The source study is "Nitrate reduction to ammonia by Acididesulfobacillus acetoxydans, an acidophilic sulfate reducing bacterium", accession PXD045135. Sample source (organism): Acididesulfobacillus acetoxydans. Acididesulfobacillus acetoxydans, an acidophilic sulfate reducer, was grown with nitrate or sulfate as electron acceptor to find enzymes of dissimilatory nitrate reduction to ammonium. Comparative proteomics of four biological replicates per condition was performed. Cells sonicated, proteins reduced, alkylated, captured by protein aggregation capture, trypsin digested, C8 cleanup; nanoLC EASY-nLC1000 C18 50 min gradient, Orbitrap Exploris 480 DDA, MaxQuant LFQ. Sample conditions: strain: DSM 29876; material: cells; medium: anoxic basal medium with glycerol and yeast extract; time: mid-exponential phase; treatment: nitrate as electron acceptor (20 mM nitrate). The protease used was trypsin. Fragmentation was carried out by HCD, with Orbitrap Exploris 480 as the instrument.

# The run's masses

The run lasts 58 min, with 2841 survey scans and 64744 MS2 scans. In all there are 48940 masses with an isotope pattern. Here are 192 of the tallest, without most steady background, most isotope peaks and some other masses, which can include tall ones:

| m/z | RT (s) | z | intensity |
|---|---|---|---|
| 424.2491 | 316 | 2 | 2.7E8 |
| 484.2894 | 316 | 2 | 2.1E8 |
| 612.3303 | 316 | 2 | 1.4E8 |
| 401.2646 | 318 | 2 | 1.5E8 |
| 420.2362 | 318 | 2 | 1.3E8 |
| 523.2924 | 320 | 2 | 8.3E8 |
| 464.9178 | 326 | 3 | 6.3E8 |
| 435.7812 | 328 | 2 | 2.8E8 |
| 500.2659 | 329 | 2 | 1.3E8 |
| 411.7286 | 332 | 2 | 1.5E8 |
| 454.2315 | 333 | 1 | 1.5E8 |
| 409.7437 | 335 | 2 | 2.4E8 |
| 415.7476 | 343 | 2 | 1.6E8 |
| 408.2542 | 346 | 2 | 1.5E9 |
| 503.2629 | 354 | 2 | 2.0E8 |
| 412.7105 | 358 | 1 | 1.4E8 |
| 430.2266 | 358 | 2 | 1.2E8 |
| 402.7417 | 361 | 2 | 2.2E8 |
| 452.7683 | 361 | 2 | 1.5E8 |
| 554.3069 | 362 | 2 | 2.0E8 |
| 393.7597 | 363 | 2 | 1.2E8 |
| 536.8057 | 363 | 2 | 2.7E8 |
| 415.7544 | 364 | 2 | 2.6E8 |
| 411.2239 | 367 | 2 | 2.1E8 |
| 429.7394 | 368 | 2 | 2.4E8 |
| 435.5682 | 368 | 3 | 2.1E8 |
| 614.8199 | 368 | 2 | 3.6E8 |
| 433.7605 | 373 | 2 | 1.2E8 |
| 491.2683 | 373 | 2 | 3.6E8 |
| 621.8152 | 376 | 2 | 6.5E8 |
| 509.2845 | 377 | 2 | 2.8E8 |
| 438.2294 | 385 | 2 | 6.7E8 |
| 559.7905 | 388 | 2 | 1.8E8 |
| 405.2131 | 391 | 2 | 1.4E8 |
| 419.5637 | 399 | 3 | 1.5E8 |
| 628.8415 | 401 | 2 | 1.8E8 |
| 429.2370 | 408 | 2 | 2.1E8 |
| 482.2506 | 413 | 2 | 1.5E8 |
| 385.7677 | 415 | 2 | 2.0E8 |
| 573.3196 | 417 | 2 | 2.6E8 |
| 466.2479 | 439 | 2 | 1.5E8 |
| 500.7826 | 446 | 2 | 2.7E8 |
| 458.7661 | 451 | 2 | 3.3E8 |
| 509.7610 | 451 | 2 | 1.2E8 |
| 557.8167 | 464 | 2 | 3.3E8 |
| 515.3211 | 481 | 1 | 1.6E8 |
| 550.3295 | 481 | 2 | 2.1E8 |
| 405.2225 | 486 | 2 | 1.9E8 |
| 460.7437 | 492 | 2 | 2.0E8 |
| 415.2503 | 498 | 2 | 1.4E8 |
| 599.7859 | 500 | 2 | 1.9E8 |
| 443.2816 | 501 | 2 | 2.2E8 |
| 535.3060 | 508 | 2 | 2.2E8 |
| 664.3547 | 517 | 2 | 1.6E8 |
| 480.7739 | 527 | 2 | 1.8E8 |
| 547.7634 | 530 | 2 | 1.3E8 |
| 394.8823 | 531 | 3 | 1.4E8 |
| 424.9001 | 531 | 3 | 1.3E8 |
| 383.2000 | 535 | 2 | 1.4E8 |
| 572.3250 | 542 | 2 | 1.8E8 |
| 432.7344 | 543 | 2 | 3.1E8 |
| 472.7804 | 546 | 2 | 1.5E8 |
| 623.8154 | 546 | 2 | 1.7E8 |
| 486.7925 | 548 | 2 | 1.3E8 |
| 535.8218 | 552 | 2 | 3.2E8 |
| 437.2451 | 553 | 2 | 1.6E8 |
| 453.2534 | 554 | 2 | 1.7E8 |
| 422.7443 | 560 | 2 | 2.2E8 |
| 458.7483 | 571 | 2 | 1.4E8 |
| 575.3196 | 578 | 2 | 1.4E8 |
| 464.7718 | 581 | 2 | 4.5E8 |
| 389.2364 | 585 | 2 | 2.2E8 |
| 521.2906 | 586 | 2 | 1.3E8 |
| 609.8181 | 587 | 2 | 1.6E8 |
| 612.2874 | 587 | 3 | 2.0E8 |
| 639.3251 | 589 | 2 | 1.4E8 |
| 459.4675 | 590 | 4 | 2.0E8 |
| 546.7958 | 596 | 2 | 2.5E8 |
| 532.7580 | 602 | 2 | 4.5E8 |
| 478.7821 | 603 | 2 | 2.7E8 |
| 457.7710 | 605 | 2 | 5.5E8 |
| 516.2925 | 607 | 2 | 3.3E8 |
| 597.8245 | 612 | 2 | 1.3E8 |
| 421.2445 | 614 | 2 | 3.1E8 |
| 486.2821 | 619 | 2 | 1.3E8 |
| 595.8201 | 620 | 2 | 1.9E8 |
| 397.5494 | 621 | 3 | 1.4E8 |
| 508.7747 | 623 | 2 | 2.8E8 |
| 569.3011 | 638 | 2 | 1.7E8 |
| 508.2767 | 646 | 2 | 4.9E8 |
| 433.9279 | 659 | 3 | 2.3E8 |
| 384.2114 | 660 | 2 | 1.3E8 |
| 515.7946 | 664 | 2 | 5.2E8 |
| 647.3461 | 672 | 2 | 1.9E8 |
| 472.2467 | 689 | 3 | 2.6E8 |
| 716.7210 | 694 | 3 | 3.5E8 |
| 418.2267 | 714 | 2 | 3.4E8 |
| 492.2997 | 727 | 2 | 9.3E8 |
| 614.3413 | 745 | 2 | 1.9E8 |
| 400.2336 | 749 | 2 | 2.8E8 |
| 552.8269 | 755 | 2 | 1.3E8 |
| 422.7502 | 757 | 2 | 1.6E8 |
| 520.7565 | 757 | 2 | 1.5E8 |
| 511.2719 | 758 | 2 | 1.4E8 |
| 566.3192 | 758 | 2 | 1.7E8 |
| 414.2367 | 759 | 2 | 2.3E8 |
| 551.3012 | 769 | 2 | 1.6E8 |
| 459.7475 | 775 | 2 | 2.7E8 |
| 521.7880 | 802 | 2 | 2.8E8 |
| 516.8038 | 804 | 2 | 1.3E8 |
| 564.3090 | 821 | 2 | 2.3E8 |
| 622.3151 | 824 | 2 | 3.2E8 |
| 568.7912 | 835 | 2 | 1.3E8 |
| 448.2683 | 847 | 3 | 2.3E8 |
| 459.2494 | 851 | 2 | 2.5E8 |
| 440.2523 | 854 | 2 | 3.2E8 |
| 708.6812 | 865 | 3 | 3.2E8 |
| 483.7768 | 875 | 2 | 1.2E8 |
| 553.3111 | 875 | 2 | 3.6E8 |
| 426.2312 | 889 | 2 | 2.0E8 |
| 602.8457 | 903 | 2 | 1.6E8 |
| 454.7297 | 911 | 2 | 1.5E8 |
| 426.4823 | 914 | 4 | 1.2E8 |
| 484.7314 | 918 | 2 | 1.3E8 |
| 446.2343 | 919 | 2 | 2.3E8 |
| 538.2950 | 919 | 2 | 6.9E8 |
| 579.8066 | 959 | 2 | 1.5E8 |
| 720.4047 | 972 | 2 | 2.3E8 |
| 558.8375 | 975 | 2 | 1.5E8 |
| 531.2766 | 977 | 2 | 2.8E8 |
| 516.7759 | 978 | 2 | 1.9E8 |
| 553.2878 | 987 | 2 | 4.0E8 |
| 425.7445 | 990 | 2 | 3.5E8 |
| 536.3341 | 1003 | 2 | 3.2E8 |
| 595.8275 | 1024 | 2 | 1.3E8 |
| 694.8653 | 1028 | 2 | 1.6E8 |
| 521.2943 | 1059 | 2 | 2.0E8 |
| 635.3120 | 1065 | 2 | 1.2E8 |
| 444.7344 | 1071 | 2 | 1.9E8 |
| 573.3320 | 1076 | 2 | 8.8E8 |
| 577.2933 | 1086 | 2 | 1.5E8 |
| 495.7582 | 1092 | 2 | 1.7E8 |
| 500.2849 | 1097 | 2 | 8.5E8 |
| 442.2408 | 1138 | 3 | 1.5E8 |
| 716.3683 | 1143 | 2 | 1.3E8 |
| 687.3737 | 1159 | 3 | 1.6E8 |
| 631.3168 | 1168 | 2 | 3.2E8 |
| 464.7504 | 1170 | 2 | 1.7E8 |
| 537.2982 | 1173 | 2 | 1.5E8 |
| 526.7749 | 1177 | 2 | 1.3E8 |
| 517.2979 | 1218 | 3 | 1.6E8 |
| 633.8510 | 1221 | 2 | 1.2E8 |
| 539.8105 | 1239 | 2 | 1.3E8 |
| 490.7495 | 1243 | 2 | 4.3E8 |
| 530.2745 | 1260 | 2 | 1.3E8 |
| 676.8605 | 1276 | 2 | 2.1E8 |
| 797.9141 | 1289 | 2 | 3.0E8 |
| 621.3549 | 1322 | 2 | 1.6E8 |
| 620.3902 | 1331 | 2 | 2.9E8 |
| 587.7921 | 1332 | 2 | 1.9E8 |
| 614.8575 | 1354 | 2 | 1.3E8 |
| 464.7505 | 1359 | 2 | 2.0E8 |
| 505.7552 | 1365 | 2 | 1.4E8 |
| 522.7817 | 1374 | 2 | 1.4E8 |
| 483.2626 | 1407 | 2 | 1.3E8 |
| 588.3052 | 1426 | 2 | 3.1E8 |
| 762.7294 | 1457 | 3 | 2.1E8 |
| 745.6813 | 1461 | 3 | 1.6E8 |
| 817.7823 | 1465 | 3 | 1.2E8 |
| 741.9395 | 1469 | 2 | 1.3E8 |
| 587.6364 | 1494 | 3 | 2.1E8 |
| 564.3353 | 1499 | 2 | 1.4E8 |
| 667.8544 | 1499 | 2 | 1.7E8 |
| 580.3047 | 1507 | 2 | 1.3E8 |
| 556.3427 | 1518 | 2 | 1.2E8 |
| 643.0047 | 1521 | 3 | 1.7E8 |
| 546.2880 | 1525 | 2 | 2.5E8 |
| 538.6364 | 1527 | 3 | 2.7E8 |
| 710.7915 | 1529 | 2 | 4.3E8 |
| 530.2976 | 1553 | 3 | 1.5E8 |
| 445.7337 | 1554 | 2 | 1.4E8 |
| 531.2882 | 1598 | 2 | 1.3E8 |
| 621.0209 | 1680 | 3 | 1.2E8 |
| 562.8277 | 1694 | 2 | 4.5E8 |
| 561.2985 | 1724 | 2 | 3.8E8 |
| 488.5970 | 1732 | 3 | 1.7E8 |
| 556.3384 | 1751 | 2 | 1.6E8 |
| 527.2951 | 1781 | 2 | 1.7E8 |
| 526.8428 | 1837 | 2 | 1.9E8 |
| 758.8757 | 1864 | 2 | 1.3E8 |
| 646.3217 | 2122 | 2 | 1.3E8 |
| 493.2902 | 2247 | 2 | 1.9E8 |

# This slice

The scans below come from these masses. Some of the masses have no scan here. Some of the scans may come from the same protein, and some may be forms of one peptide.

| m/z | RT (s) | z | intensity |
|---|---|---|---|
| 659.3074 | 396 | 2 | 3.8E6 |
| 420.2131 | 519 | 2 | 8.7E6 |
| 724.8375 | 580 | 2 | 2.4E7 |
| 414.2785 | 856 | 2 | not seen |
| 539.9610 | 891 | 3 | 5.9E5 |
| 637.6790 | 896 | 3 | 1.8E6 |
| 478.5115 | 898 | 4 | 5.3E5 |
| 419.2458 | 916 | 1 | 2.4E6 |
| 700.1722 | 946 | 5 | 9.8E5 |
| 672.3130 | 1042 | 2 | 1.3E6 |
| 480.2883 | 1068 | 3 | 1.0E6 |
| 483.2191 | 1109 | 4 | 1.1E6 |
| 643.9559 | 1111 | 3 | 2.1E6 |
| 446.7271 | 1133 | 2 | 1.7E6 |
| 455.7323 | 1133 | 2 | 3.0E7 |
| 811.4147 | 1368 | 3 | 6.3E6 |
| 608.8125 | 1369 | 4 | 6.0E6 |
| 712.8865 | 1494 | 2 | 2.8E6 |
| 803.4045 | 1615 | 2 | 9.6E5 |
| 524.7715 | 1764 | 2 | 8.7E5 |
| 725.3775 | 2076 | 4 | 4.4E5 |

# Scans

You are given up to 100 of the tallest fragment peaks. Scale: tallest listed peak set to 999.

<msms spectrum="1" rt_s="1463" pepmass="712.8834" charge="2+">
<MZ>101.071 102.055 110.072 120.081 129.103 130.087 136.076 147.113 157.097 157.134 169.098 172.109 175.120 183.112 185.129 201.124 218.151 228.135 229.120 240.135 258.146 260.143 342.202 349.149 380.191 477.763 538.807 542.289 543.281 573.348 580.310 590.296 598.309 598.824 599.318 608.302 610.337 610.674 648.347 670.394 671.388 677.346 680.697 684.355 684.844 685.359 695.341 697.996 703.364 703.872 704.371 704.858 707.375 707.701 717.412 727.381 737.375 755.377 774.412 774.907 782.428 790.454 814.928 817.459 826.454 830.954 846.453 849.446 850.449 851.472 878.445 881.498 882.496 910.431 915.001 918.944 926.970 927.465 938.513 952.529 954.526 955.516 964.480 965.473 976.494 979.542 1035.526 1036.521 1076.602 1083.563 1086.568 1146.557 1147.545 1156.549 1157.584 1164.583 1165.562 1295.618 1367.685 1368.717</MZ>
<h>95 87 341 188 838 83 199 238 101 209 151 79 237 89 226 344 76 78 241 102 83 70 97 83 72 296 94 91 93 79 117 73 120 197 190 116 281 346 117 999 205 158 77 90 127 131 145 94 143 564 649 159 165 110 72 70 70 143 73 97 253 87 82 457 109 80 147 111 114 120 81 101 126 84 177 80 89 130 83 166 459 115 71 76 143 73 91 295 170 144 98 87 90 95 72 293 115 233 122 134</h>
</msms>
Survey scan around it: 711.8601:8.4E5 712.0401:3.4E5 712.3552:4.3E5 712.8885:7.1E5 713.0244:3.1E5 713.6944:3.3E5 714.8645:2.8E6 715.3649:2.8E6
Proposed sequence: EVLEHFPGEVLR
ID confidence: 99%
Close rivals: -
Source protein: Cysteine--tRNA ligase (cysS, A0A8S0WEF5)
Peak labels:
a1 102.06
immonium H 110.07
immonium F 120.08
y1 175.12
a2 201.12
b2 229.12
b3 342.20
y8++ 477.76
y9++ 542.29
a5 580.31
b5-H2O 590.30
y10++ 598.82
b5 608.30
y11++ 648.35
y6 670.39
prec-H2O++ 703.87
prec-NH3++ 704.37
a6 727.38
b6-H2O 737.38
b6 755.38
y7 817.46
y8 954.53
y9 1083.56

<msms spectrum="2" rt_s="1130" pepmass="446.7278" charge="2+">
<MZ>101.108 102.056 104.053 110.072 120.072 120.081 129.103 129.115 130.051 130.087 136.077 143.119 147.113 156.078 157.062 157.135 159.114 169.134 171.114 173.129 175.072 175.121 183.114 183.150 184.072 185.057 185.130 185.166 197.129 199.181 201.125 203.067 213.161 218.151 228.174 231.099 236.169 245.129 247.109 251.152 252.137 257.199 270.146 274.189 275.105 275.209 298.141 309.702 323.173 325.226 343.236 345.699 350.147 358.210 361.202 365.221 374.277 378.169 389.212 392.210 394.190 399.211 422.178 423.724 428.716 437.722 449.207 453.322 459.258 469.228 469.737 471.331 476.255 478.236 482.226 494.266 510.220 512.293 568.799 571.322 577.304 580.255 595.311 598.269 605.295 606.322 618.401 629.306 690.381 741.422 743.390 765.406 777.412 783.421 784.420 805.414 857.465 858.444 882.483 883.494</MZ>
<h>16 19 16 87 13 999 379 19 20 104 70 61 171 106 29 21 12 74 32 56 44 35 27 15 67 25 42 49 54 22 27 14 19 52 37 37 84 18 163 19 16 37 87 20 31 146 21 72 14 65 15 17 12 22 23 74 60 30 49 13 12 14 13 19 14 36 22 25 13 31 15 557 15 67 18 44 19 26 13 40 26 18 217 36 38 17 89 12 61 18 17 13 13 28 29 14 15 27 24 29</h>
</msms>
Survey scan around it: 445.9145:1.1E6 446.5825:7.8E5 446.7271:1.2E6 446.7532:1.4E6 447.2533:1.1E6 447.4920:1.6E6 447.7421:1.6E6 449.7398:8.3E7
Proposed sequence: DSLT[Dehydrated]EFAK
ID confidence: 25%
Close rivals: DS[Dehydrated]LTEFAK (15%)
Source protein: Aspartyl/glutamyl-tRNA amidotransferase subunit B-related protein (DEACI_1271, A0A8S0Y0U8), if the peptide is right
Peak labels for the leading candidate:
immonium K 101.11
immonium E 102.06
immonium F 120.08
y1-H2O 129.10
y1-NH3 130.09
y1 147.11
a2 175.07
b2-H2O 185.06
y2-NH3 201.13
b2 203.07
y2 218.15
b3-H2O 298.14
y6++ 345.70
y3 365.22
y7++ 389.21
prec-H2O++ 437.72
y4-H2O 476.26
y4 494.27
b5-H2O 510.22
y5 577.30
y6 690.38
y7 777.41

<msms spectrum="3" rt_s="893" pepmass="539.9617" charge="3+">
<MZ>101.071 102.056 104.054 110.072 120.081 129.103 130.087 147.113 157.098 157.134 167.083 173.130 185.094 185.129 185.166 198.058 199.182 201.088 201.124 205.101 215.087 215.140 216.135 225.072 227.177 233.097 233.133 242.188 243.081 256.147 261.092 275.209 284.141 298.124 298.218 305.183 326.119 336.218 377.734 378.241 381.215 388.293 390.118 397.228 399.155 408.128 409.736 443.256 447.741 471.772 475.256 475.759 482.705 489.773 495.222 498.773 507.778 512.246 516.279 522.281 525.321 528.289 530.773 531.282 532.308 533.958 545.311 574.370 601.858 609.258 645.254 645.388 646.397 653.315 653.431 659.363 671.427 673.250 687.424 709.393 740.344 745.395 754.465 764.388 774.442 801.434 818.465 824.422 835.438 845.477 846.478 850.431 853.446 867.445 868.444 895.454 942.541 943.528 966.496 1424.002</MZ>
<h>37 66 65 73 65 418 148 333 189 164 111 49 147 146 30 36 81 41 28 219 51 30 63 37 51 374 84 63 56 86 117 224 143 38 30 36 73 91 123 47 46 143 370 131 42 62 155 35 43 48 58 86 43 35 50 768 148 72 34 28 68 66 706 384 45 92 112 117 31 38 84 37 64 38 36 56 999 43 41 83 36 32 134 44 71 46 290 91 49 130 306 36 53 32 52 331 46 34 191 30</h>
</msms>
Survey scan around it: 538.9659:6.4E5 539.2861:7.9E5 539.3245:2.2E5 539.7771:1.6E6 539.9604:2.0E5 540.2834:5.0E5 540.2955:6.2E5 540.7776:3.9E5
Proposed sequence: QTADIFGVSKSTVHK
ID confidence: 90%
Close rivals: -
Source protein: Sporulation transcriptional regulator SpoIIID (DEACI_0347, A0A8S0X326)
Peak labels:
a1 101.07
immonium H 110.07
immonium F 120.08
y1-H2O 129.10
y1-NH3 130.09
y1 147.11
b4-NH3 399.16
y8++ 443.26
y9++ 471.77
prec-H2O+++ 533.96
y10++ 545.31
y11++ 601.86
y12++ 659.36
y14++ 745.40
y9 942.54
Looks chimeric with: IAADSLQYAK/2 at m/z 540.29, with b2 185.13, y3 381.22, y6 709.39, y7 824.42, y8 895.45, y9 966.50

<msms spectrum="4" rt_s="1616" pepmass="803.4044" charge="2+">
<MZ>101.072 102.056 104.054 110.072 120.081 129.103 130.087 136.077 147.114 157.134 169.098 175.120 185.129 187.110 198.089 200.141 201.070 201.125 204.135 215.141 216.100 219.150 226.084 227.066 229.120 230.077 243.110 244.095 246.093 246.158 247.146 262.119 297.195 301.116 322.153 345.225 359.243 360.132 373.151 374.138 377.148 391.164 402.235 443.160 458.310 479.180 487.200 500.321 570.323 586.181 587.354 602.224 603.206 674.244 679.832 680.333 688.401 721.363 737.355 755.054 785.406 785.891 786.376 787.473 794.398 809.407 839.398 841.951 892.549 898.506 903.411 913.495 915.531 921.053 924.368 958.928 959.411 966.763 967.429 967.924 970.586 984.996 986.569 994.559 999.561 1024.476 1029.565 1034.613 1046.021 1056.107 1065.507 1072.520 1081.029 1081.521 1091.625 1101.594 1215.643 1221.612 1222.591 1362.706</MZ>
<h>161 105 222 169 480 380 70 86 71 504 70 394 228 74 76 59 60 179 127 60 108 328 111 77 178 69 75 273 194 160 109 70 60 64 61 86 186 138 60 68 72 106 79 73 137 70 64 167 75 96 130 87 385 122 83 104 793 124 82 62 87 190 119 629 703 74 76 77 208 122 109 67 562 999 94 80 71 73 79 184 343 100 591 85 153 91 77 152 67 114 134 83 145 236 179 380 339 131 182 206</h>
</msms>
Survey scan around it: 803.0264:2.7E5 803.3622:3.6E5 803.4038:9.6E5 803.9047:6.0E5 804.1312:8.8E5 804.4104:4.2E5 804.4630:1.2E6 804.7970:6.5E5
Proposed sequence: QDFNDAQVTEVLAR
ID confidence: 99%
Close rivals: -
Source protein: Aspartyl/glutamyl-tRNA amidotransferase subunit B-related protein (DEACI_1271, A0A8S0Y0U8)
Peak labels:
a1 101.07
immonium E 102.06
immonium F 120.08
int(LA-CO) 157.13
y1 175.12
int(LA) 185.13
int(VT) 201.13
a2 216.10
b2-H2O 226.08
b2-NH3 227.07
int(EV) 229.12
int(ND) 230.08
b2 244.10
y2 246.16
int(FN) 262.12
int(NDA) 301.12
y3 359.24
b3-H2O 373.15
b3-NH3 374.14
int(DFN) 377.15
b3 391.16
y4 458.31
b4-H2O 487.20
y5-NH3 570.32
y5 587.35
b5-H2O 602.22
b5-NH3 603.21
b6-NH3 674.24
y6 688.40
y7 787.47
prec-H2O++ 794.40
y8-NH3 898.51
y8 915.53
y9 986.57
y10 1101.59
y11 1215.64
y12 1362.71

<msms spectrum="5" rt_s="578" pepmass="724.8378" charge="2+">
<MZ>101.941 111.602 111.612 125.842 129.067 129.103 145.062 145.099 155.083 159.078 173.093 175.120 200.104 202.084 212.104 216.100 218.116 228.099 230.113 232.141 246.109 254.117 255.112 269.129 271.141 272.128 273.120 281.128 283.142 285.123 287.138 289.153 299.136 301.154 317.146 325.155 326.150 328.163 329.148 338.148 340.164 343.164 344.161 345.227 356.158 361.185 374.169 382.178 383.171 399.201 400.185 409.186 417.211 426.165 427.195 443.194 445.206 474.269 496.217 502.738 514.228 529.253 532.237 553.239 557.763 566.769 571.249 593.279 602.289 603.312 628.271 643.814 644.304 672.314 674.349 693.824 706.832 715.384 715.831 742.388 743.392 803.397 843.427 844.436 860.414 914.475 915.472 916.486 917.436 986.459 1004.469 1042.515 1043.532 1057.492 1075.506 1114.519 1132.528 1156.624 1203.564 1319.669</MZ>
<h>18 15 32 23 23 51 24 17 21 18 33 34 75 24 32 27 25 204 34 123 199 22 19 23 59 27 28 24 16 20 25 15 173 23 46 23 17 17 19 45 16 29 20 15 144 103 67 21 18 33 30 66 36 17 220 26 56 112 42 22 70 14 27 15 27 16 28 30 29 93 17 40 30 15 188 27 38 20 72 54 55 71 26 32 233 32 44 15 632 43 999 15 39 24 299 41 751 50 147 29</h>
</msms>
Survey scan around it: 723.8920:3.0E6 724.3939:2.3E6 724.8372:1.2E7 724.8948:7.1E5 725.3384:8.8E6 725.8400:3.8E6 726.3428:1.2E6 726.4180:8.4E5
Proposed sequence: SGTAGASGGEAEIEGR
ID confidence: 99%
Close rivals: -
Source protein: Cysteine--tRNA ligase (cysS, A0A8S0WEF5)
Peak labels:
int(AG) 129.07
b2 145.06
int(TA-CO) 145.10
int(TA-H2O) 155.08
int(GT) 159.08
int(TA) 173.09
y1 175.12
int(AGA) 200.10
int(SGG) 202.08
int(GTA-H2O) 212.10
int(GAS) 216.10
a3 218.12
b3-H2O 228.10
int(GTA) 230.11
y2 232.14
b3 246.11
int(GASG) 273.12
int(GTAG) 287.14
a4 289.15
b4-H2O 299.14
int(TAGA) 301.15
b4 317.15
y3-NH3 344.16
b5-H2O 356.16
y3 361.19
b5 374.17
a6 417.21
b6-H2O 427.20
b6 445.21
y4 474.27
y10++ 502.74
b7-H2O 514.23
y11-H2O++ 529.25
b7 532.24
y12-H2O++ 557.76
y12++ 566.77
b8-H2O 571.25
y13-H2O++ 593.28
y13++ 602.29
y5 603.31
b9-H2O 628.27
y15-H2O++ 672.31
y6 674.35
prec-H2O++ 715.83
y7 803.40
y8 860.41
y9 917.44
y10-H2O 986.46
y10 1004.47
y11-H2O 1057.49
y11 1075.51
y12-H2O 1114.52
y12 1132.53
y13 1203.56

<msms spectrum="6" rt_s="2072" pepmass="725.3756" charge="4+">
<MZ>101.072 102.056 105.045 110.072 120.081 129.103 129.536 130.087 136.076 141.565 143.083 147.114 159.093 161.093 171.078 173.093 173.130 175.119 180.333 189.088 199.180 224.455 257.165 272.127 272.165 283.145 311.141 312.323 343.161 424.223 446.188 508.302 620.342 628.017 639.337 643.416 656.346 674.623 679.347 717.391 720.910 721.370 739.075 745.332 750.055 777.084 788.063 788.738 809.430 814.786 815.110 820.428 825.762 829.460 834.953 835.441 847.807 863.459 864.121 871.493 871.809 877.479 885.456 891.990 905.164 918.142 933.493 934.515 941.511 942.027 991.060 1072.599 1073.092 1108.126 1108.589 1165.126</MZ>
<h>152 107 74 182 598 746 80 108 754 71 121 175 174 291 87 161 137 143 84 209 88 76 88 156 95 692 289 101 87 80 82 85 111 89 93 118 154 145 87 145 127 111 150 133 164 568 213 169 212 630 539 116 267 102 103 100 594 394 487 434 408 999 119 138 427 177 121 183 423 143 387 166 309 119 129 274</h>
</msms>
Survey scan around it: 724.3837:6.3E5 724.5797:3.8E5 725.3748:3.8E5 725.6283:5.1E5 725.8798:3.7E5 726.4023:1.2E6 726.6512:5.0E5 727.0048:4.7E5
Proposed sequence: FYLLDTHYRSPLDFDDEKLALAQK
ID confidence: 90%
Close rivals: -
Source protein: Cysteine--tRNA ligase (cysS, A0A8S0WEF5)
Peak labels:
immonium Q 101.07
immonium E 102.06
immonium H 110.07
immonium F 120.08
y1-H2O 129.10
y1-NH3 130.09
immonium Y 136.08
y1 147.11
a2 283.15
b2 311.14
b3 424.22
y9++ 508.30
y11++ 639.34
y6 643.42
y20+++ 788.06
y21+++ 825.76
y22+++ 863.46
b23+++ 918.14

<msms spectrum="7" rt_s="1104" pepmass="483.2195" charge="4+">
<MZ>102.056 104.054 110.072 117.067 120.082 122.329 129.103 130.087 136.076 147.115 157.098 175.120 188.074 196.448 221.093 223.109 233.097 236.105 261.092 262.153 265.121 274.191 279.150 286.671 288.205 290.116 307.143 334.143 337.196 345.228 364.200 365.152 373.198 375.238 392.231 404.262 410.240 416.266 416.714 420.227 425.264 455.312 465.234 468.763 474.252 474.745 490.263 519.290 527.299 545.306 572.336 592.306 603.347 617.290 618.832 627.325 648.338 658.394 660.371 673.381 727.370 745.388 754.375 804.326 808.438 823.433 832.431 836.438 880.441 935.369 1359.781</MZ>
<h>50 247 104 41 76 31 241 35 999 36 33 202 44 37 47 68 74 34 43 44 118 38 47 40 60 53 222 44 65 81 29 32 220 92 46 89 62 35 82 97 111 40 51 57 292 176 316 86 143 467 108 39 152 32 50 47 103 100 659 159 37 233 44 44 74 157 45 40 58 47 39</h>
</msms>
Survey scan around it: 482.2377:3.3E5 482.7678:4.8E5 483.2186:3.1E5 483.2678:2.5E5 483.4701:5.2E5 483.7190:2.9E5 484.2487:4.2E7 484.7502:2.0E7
Proposed sequence: MEWHYTSYSPEDTRK
ID confidence: 99%
Close rivals: -
Source protein: tRNA threonylcarbamoyladenosine biosynthesis protein TsaE (DEACI_0622, A0A8S0Y2E8)
Peak labels:
immonium E 102.06
immonium M 104.05
immonium H 110.07
y1-H2O 129.10
y1-NH3 130.09
immonium Y 136.08
y1 147.12
a2 233.10
b2 261.09
b5-H2O++ 365.15
y6++ 373.20
y3 404.26
y7++ 416.71
y4 519.29
y5 648.34
y6-H2O 727.37
y6 745.39
y7 832.43
b7 935.37

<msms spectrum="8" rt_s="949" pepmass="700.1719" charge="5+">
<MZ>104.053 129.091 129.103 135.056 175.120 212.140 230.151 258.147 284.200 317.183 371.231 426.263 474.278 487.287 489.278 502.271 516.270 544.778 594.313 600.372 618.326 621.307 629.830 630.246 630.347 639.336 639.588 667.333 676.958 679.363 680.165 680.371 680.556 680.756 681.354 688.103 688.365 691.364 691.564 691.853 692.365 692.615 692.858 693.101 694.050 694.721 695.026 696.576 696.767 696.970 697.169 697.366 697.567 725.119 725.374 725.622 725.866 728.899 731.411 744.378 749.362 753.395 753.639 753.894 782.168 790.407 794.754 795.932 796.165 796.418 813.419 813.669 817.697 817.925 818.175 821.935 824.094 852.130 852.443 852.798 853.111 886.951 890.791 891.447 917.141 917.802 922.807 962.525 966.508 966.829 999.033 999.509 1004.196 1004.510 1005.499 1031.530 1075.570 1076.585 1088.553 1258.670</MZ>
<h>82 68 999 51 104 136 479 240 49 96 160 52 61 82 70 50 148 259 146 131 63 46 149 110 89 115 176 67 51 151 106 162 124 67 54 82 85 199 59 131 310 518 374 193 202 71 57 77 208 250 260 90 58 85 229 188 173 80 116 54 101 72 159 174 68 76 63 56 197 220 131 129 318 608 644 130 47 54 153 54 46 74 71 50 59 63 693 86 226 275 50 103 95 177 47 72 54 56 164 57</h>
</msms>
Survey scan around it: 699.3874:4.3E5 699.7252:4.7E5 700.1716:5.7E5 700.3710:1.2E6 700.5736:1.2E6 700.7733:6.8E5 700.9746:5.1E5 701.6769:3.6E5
Proposed sequence: none found

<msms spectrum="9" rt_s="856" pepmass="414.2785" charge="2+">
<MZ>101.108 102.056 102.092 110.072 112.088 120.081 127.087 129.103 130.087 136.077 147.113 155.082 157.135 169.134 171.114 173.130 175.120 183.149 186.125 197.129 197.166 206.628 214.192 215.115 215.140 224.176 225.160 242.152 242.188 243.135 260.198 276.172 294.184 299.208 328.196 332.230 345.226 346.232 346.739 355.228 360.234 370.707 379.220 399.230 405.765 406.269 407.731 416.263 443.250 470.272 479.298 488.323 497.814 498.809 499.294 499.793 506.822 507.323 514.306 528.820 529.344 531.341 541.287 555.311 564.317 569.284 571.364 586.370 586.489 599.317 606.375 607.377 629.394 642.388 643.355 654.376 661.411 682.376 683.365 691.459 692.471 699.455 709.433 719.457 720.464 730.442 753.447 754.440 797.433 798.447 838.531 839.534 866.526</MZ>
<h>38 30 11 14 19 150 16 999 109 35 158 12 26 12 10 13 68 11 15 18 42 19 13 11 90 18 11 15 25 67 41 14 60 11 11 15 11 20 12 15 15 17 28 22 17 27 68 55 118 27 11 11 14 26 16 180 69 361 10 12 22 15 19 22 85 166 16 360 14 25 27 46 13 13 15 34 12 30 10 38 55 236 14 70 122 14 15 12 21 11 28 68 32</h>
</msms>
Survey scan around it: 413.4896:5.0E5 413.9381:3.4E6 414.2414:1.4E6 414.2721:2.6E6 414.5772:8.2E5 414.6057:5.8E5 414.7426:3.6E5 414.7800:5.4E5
Proposed sequence: KLGLALGR
ID confidence: 99%
Close rivals: -
Source protein: tRNA threonylcarbamoyladenosine biosynthesis protein TsaE (DEACI_0622, A0A8S0Y2E8)
Peak labels:
a1 101.11
immonium R-NH3 112.09
y1 175.12
a2 214.19
y2-NH3 215.12
b2-H2O 224.18
b2-NH3 225.16
b2 242.19
b3 299.21
y3-NH3 328.20
y3 345.23
prec-NH3++ 405.77
y4 416.26
y5 529.34
y6 586.37
y7 699.46
Looks chimeric with: RELAEYFGKK/3 at m/z 414.23, with y1 147.11, y3 332.23, b4 470.27, y4 479.30, b5 599.32

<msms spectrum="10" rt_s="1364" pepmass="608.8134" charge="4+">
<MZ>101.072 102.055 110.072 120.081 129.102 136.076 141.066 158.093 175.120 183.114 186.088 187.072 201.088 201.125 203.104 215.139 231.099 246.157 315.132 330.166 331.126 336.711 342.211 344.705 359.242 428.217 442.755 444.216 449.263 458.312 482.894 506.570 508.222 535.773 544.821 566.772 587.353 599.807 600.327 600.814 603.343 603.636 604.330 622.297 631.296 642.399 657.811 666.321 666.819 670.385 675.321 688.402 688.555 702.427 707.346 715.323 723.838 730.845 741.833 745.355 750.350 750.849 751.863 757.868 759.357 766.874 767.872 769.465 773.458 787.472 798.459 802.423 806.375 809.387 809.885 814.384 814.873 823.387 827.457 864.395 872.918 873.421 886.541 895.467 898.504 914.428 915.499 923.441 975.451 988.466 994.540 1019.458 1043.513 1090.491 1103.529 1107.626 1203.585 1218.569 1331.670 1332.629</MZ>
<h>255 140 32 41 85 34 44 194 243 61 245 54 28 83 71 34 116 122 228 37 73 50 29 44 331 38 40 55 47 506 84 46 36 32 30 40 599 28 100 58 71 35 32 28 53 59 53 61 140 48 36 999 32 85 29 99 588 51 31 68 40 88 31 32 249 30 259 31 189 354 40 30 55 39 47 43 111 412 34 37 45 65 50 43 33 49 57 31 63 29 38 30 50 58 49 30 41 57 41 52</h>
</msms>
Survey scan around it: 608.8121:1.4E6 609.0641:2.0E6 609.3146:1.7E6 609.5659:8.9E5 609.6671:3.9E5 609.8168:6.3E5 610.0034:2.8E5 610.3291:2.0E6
Relative to scan 4, the neutral mass is about 826.43 Da heavier. The peaks in common include that scan's y1, y2, y3, y4, y5, y6 and y7.
Proposed sequence: NAEIDKRQDFNDAQVTEVLAR
ID confidence: 99%
Close rivals: -
Source protein: Aspartyl/glutamyl-tRNA amidotransferase subunit B-related protein (DEACI_1271, A0A8S0Y0U8)
Peak labels:
immonium Q 101.07
immonium E 102.06
immonium F 120.08
a2 158.09
y1 175.12
int(VT-H2O) 183.11
b2 186.09
int(DA) 187.07
int(AE) 201.09
int(VT) 201.13
int(TE-CO) 203.10
int(TE) 231.10
y2 246.16
b3 315.13
int(VTE) 330.17
y6++ 344.71
y3 359.24
b4 428.22
y8-H2O++ 449.26
y4 458.31
b12+++ 482.89
b13+++ 506.57
b9++ 535.77
y5 587.35
y11-NH3++ 599.81
b11-NH3++ 657.81
b11++ 666.32
y6-H2O 670.39
y6 688.40
b12-NH3++ 715.32
b12++ 723.84
b13-H2O++ 750.35
b13-NH3++ 750.85
b13++ 759.36
y7-H2O 769.47
y7 787.47
b14-H2O++ 814.38
b14-NH3++ 814.87
b14++ 823.39
b15++ 872.92
b15++ isotope 873.42
y8-NH3 898.50
b16++ 923.44

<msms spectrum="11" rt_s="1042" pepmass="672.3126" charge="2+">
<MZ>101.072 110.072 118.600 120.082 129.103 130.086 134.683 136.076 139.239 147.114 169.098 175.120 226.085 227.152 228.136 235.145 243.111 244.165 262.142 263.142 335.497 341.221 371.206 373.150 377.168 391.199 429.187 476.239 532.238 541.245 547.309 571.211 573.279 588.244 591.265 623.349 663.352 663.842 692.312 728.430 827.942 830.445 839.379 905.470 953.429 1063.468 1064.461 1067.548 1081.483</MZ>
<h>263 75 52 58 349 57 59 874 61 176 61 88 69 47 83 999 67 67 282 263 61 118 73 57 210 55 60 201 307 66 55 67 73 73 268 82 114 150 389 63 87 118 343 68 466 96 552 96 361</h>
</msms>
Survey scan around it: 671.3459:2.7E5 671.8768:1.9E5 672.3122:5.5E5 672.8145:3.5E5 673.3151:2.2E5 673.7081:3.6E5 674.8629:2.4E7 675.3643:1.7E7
Proposed sequence: YVQNFTDVDDK
ID confidence: 99%
Close rivals: -
Source protein: Cysteine--tRNA ligase (cysS, A0A8S0WEF5)
Peak labels:
immonium Q 101.07
immonium F 120.08
y1-H2O 129.10
y1-NH3 130.09
immonium Y 136.08
y1 147.11
int(VQ) 228.14
a2 235.15
int(QN) 243.11
y2 262.14
b2 263.14
y3 377.17
b3 391.20
y4 476.24
y9-H2O++ 532.24
y9++ 541.25
y5 591.27
y6 692.31
y7 839.38
y8 953.43
y9-H2O 1063.47
b9-H2O 1064.46
y9 1081.48

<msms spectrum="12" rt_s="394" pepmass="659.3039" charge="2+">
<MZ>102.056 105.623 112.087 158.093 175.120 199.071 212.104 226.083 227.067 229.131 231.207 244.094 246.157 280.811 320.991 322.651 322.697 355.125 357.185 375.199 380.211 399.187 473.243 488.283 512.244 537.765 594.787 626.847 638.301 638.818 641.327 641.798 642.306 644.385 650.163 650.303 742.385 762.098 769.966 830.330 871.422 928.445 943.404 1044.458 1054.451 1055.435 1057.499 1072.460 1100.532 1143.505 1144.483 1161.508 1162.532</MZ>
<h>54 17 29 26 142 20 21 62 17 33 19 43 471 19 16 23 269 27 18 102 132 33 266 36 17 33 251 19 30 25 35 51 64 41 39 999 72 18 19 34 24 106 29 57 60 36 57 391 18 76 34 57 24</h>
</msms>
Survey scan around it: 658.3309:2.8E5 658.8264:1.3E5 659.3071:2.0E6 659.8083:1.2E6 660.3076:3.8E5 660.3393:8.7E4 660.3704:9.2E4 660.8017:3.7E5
Proposed sequence: ENEGEDRIEAR
ID confidence: 90%
Close rivals: -
Source protein: tRNA threonylcarbamoyladenosine biosynthesis protein TsaE (DEACI_0622, A0A8S0Y2E8)
Peak labels:
a1 102.06
immonium R-NH3 112.09
y1-NH3 158.09
y1 175.12
b2-H2O 226.08
b2-NH3 227.07
y2-NH3 229.13
b2 244.09
y2 246.16
y5++ 322.70
b3-H2O 355.13
y3 375.20
y6++ 380.21
y8++ 473.24
y4 488.28
y9++ 537.77
y10++ 594.79
y5 644.39
prec-H2O++ 650.30
y6-NH3 742.39
b7 830.33
y8-NH3 928.45
a9 1044.46
b9-H2O 1054.45
b9-NH3 1055.44
y9-NH3 1057.50
b9 1072.46
b10 1143.51

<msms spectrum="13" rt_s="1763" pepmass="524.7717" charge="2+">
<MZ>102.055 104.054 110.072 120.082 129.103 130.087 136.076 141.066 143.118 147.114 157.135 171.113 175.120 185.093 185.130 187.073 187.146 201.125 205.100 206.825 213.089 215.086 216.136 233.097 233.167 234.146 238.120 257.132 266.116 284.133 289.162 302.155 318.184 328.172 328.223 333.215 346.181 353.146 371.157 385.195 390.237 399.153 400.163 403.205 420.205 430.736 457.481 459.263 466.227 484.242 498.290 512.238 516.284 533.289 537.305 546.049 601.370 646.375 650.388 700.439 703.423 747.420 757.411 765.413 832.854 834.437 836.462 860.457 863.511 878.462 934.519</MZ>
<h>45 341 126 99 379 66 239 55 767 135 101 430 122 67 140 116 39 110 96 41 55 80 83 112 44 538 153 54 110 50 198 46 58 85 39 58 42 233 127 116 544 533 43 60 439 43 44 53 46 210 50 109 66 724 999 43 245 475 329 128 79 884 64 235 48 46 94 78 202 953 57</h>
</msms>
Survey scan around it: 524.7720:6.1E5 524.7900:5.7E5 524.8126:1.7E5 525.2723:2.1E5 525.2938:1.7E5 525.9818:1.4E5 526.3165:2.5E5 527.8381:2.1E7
Proposed sequence: [Gln->pyro-Glu]-QTADIFGVSK
ID confidence: 99%
Close rivals: -
Source protein: Sporulation transcriptional regulator SpoIIID (DEACI_0347, A0A8S0X326)
Peak labels:
immonium F 120.08
y1-H2O 129.10
y1-NH3 130.09
y1 147.11
a2 185.09
b2 213.09
y2-H2O 216.14
y2 234.15
b3-H2O 266.12
int(IFG) 318.18
y3 333.22
a4 371.16
y4 390.24
b4 399.15
a5 484.24
b5 512.24
y5 537.31
y6 650.39
y7 765.41
y8 836.46
Looks chimeric with: AVMTLLMGGR/2 at m/z 524.79, with b2 171.11, y1 175.12, y3 289.16, b3 302.16, b4 403.21, y4 420.21, b5 516.28, y5 533.29, y6 646.38, y7 747.42, y8 878.46

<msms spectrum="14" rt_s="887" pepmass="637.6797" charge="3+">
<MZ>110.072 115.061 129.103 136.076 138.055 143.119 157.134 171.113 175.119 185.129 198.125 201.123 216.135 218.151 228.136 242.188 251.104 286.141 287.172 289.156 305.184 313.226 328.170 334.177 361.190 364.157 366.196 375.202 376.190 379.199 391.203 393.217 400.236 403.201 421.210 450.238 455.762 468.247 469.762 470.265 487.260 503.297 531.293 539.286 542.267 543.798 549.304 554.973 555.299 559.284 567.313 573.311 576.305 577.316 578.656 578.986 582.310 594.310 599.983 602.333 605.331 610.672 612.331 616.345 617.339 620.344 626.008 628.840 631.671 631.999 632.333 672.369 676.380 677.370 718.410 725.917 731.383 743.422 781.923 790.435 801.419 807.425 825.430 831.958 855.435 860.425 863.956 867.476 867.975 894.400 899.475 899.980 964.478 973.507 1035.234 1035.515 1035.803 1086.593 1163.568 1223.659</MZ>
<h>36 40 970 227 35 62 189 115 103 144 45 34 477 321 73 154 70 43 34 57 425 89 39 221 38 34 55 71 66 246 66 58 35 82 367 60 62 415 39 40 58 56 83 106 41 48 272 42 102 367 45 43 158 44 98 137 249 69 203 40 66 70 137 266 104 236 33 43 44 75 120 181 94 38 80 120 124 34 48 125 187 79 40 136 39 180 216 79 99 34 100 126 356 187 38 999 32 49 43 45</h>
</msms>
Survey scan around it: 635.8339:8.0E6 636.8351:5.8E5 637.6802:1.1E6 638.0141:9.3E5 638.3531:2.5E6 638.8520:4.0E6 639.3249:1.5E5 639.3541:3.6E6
Proposed sequence: LAM[Oxidation]EVKHILENNKAER
ID confidence: 99%
Close rivals: -
Source protein: Sporulation transcriptional regulator SpoIIID (DEACI_0347, A0A8S0X326)
Peak labels:
immonium H 110.07
a2 157.13
y1 175.12
b2 185.13
y6++ 366.20
y3 375.20
b8++ 469.76
int(ILEN) 470.27
y8++ 487.26
y4 503.30
b5-H2O 542.27
y9++ 543.80
y14+++ 576.31
b10-NH3++ 582.31
y15+++ 599.98
y10++ 612.33
prec-CH4SO+++ 616.35
y5 617.34
prec-H2O+++ 631.67
prec-NH3+++ 632.00
prec-NH3+++ isotope 632.33
y11++ 676.38
y12++ 725.92
y6 731.38
y13-NH3++ 781.92
y13++ 790.44
b7-H2O 807.43
b7 825.43
y14-CH4SO++ 831.96
y14-NH3++ 855.44
y7 860.43
y14++ 863.96
y15-CH4SO++ 867.48
y15-CH4SO++ isotope 867.98
y15++ 899.48
y15++ isotope 899.98
y8 973.51
y9 1086.59
y10 1223.66

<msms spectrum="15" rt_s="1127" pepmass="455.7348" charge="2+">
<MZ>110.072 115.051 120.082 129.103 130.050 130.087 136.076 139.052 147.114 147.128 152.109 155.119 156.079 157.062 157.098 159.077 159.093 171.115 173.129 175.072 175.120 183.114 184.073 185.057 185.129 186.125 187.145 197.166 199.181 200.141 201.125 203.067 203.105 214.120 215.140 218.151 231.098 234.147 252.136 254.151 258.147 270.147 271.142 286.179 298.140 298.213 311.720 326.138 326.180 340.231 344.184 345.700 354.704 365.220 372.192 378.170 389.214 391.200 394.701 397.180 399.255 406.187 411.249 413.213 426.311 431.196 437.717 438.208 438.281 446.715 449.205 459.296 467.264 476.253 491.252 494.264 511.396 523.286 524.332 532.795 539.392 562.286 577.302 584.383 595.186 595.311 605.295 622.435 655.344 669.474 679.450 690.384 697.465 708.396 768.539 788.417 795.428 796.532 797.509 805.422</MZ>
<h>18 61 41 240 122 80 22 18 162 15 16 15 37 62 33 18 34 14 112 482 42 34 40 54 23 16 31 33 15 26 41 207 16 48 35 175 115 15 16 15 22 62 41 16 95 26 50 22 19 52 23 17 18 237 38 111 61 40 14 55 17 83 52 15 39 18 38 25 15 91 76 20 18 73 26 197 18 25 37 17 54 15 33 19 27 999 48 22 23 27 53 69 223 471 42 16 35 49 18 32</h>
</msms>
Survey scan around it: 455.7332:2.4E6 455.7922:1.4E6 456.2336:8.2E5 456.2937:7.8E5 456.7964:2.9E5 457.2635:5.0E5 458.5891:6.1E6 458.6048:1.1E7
Proposed sequence: DSLTEFAK
ID confidence: 99%
Close rivals: -
Source protein: Aspartyl/glutamyl-tRNA amidotransferase subunit B-related protein (DEACI_1271, A0A8S0Y0U8)
Peak labels:
immonium F 120.08
y1-H2O 129.10
y1-NH3 130.09
y1 147.11
a2 175.07
b2-H2O 185.06
int(LT-CO) 187.15
y2-H2O 200.14
y2-NH3 201.13
b2 203.07
int(TE-CO) 203.11
int(LT) 215.14
y2 218.15
int(TE) 231.10
b3-H2O 298.14
int(LTE) 344.18
y6-H2O++ 345.70
y6++ 354.70
y3 365.22
int(TEF) 378.17
y7-H2O++ 389.21
int(TEFA) 449.21
y4-H2O 476.25
int(LTEF) 491.25
y4 494.26
y5-H2O 577.30
y5 595.31
y6-H2O 690.38
y6 708.40
y7 795.43

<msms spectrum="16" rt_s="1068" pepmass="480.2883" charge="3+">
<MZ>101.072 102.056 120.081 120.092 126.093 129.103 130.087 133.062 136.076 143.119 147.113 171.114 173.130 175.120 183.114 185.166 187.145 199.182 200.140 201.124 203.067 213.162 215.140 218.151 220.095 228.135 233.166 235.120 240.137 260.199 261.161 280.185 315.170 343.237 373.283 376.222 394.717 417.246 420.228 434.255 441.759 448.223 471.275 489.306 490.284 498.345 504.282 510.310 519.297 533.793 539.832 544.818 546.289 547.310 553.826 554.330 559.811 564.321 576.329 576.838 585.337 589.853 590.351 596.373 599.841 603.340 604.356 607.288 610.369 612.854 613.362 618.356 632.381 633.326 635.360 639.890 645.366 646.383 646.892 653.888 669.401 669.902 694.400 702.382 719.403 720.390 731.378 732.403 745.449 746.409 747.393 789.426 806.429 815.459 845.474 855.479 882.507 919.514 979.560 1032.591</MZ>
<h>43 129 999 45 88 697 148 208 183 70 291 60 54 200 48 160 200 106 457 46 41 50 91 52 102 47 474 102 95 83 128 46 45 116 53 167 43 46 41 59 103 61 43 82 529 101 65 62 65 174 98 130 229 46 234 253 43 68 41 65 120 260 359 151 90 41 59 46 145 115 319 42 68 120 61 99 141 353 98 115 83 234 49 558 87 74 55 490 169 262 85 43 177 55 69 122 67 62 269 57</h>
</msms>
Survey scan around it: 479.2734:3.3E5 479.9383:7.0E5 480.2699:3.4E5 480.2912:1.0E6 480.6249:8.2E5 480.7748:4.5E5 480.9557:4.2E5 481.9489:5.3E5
Proposed sequence: FLAKPHVGTDILK
ID confidence: 99%
Close rivals: -
Source protein: FAD dependent oxidoreductase (DEACI_1004, A0A8S0WWK6)
Peak labels:
immonium F 120.08
y1-H2O 129.10
y1-NH3 130.09
y1 147.11
y3++ 187.15
a2 233.17
y2 260.20
b2 261.16
y3 373.28
int(AKPH) 434.26
y8++ 441.76
y9++ 490.28
b10++ 533.79
y10++ 554.33
y11++ 589.85
int(PHVGTD) 607.29
y6 646.38
b6 694.40
y7 745.45
y8 882.51
y9 979.56
Looks chimeric with: VKGAYLSETLSAAK/3 at m/z 479.94, with y2 218.15, y4 376.22, y5 489.31, b5 519.30, y6 590.35, b6 632.38, y8 806.43, y9 919.51

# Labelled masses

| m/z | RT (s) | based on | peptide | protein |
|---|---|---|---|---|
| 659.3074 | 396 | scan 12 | ENEGEDRIEAR | tRNA threonylcarbamoyladenosine biosynthesis protein TsaE (A0A8S0Y2E8) |
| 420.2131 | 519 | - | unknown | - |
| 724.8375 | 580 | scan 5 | SGTAGASGGEAEIEGR | cysS |
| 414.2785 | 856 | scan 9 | KLGLALGR | tRNA threonylcarbamoyladenosine biosynthesis protein TsaE (A0A8S0Y2E8) |
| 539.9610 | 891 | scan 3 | QTADIFGVSKSTVHK | Sporulation transcriptional regulator SpoIIID (A0A8S0X326) |
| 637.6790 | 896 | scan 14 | LAM[Oxidation]EVKHILENNKAER | Sporulation transcriptional regulator SpoIIID (A0A8S0X326) |
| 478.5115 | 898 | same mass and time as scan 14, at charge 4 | LAM[Oxidation]EVKHILENNKAER | Sporulation transcriptional regulator SpoIIID (A0A8S0X326) |
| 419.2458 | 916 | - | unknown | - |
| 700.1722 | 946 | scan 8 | unknown | - |
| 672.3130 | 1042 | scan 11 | YVQNFTDVDDK | cysS |
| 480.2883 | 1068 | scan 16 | FLAKPHVGTDILK | FAD dependent oxidoreductase (A0A8S0WWK6) |
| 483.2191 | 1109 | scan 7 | MEWHYTSYSPEDTRK | tRNA threonylcarbamoyladenosine biosynthesis protein TsaE (A0A8S0Y2E8) |
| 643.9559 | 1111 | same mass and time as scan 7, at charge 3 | MEWHYTSYSPEDTRK | tRNA threonylcarbamoyladenosine biosynthesis protein TsaE (A0A8S0Y2E8) |
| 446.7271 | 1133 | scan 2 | DSLT[Dehydrated]EFAK (only a guess) | Aspartyl/glutamyl-tRNA amidotransferase subunit B-related protein (A0A8S0Y0U8), if the peptide is right |
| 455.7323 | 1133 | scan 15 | DSLTEFAK | Aspartyl/glutamyl-tRNA amidotransferase subunit B-related protein (A0A8S0Y0U8) |
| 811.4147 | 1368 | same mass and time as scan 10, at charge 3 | NAEIDKRQDFNDAQVTEVLAR | Aspartyl/glutamyl-tRNA amidotransferase subunit B-related protein (A0A8S0Y0U8) |
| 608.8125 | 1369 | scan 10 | NAEIDKRQDFNDAQVTEVLAR | Aspartyl/glutamyl-tRNA amidotransferase subunit B-related protein (A0A8S0Y0U8) |
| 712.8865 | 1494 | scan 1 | EVLEHFPGEVLR | cysS |
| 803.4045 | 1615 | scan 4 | QDFNDAQVTEVLAR | Aspartyl/glutamyl-tRNA amidotransferase subunit B-related protein (A0A8S0Y0U8) |
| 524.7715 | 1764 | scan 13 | [Gln->pyro-Glu]-QTADIFGVSK | Sporulation transcriptional regulator SpoIIID (A0A8S0X326) |
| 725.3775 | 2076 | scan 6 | FYLLDTHYRSPLDFDDEKLALAQK | cysS |

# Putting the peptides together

- Scans 1, 5, 6 and 11: 4 peptides of Cysteine--tRNA ligase (cysS, A0A8S0WEF5). These scans cover residues 39-49, 255-290 and 351-366 of its 503 residues.
- Scans 3, 13 and 14: 3 peptides of Sporulation transcriptional regulator SpoIIID (DEACI_0347, A0A8S0X326). These scans cover residues 25-39 and 52-67 of its 82 residues.
- Scans 4, 10 and 15: 3 peptides of Aspartyl/glutamyl-tRNA amidotransferase subunit B-related protein (DEACI_1271, A0A8S0Y0U8). These scans cover residues 37-57 and 64-71 of its 150 residues. Scan 2 may belong here too.
- Scans 7, 9 and 12: 3 peptides of tRNA threonylcarbamoyladenosine biosynthesis protein TsaE (DEACI_0622, A0A8S0Y2E8). These scans cover residues 1-22 and 83-93 of its 217 residues.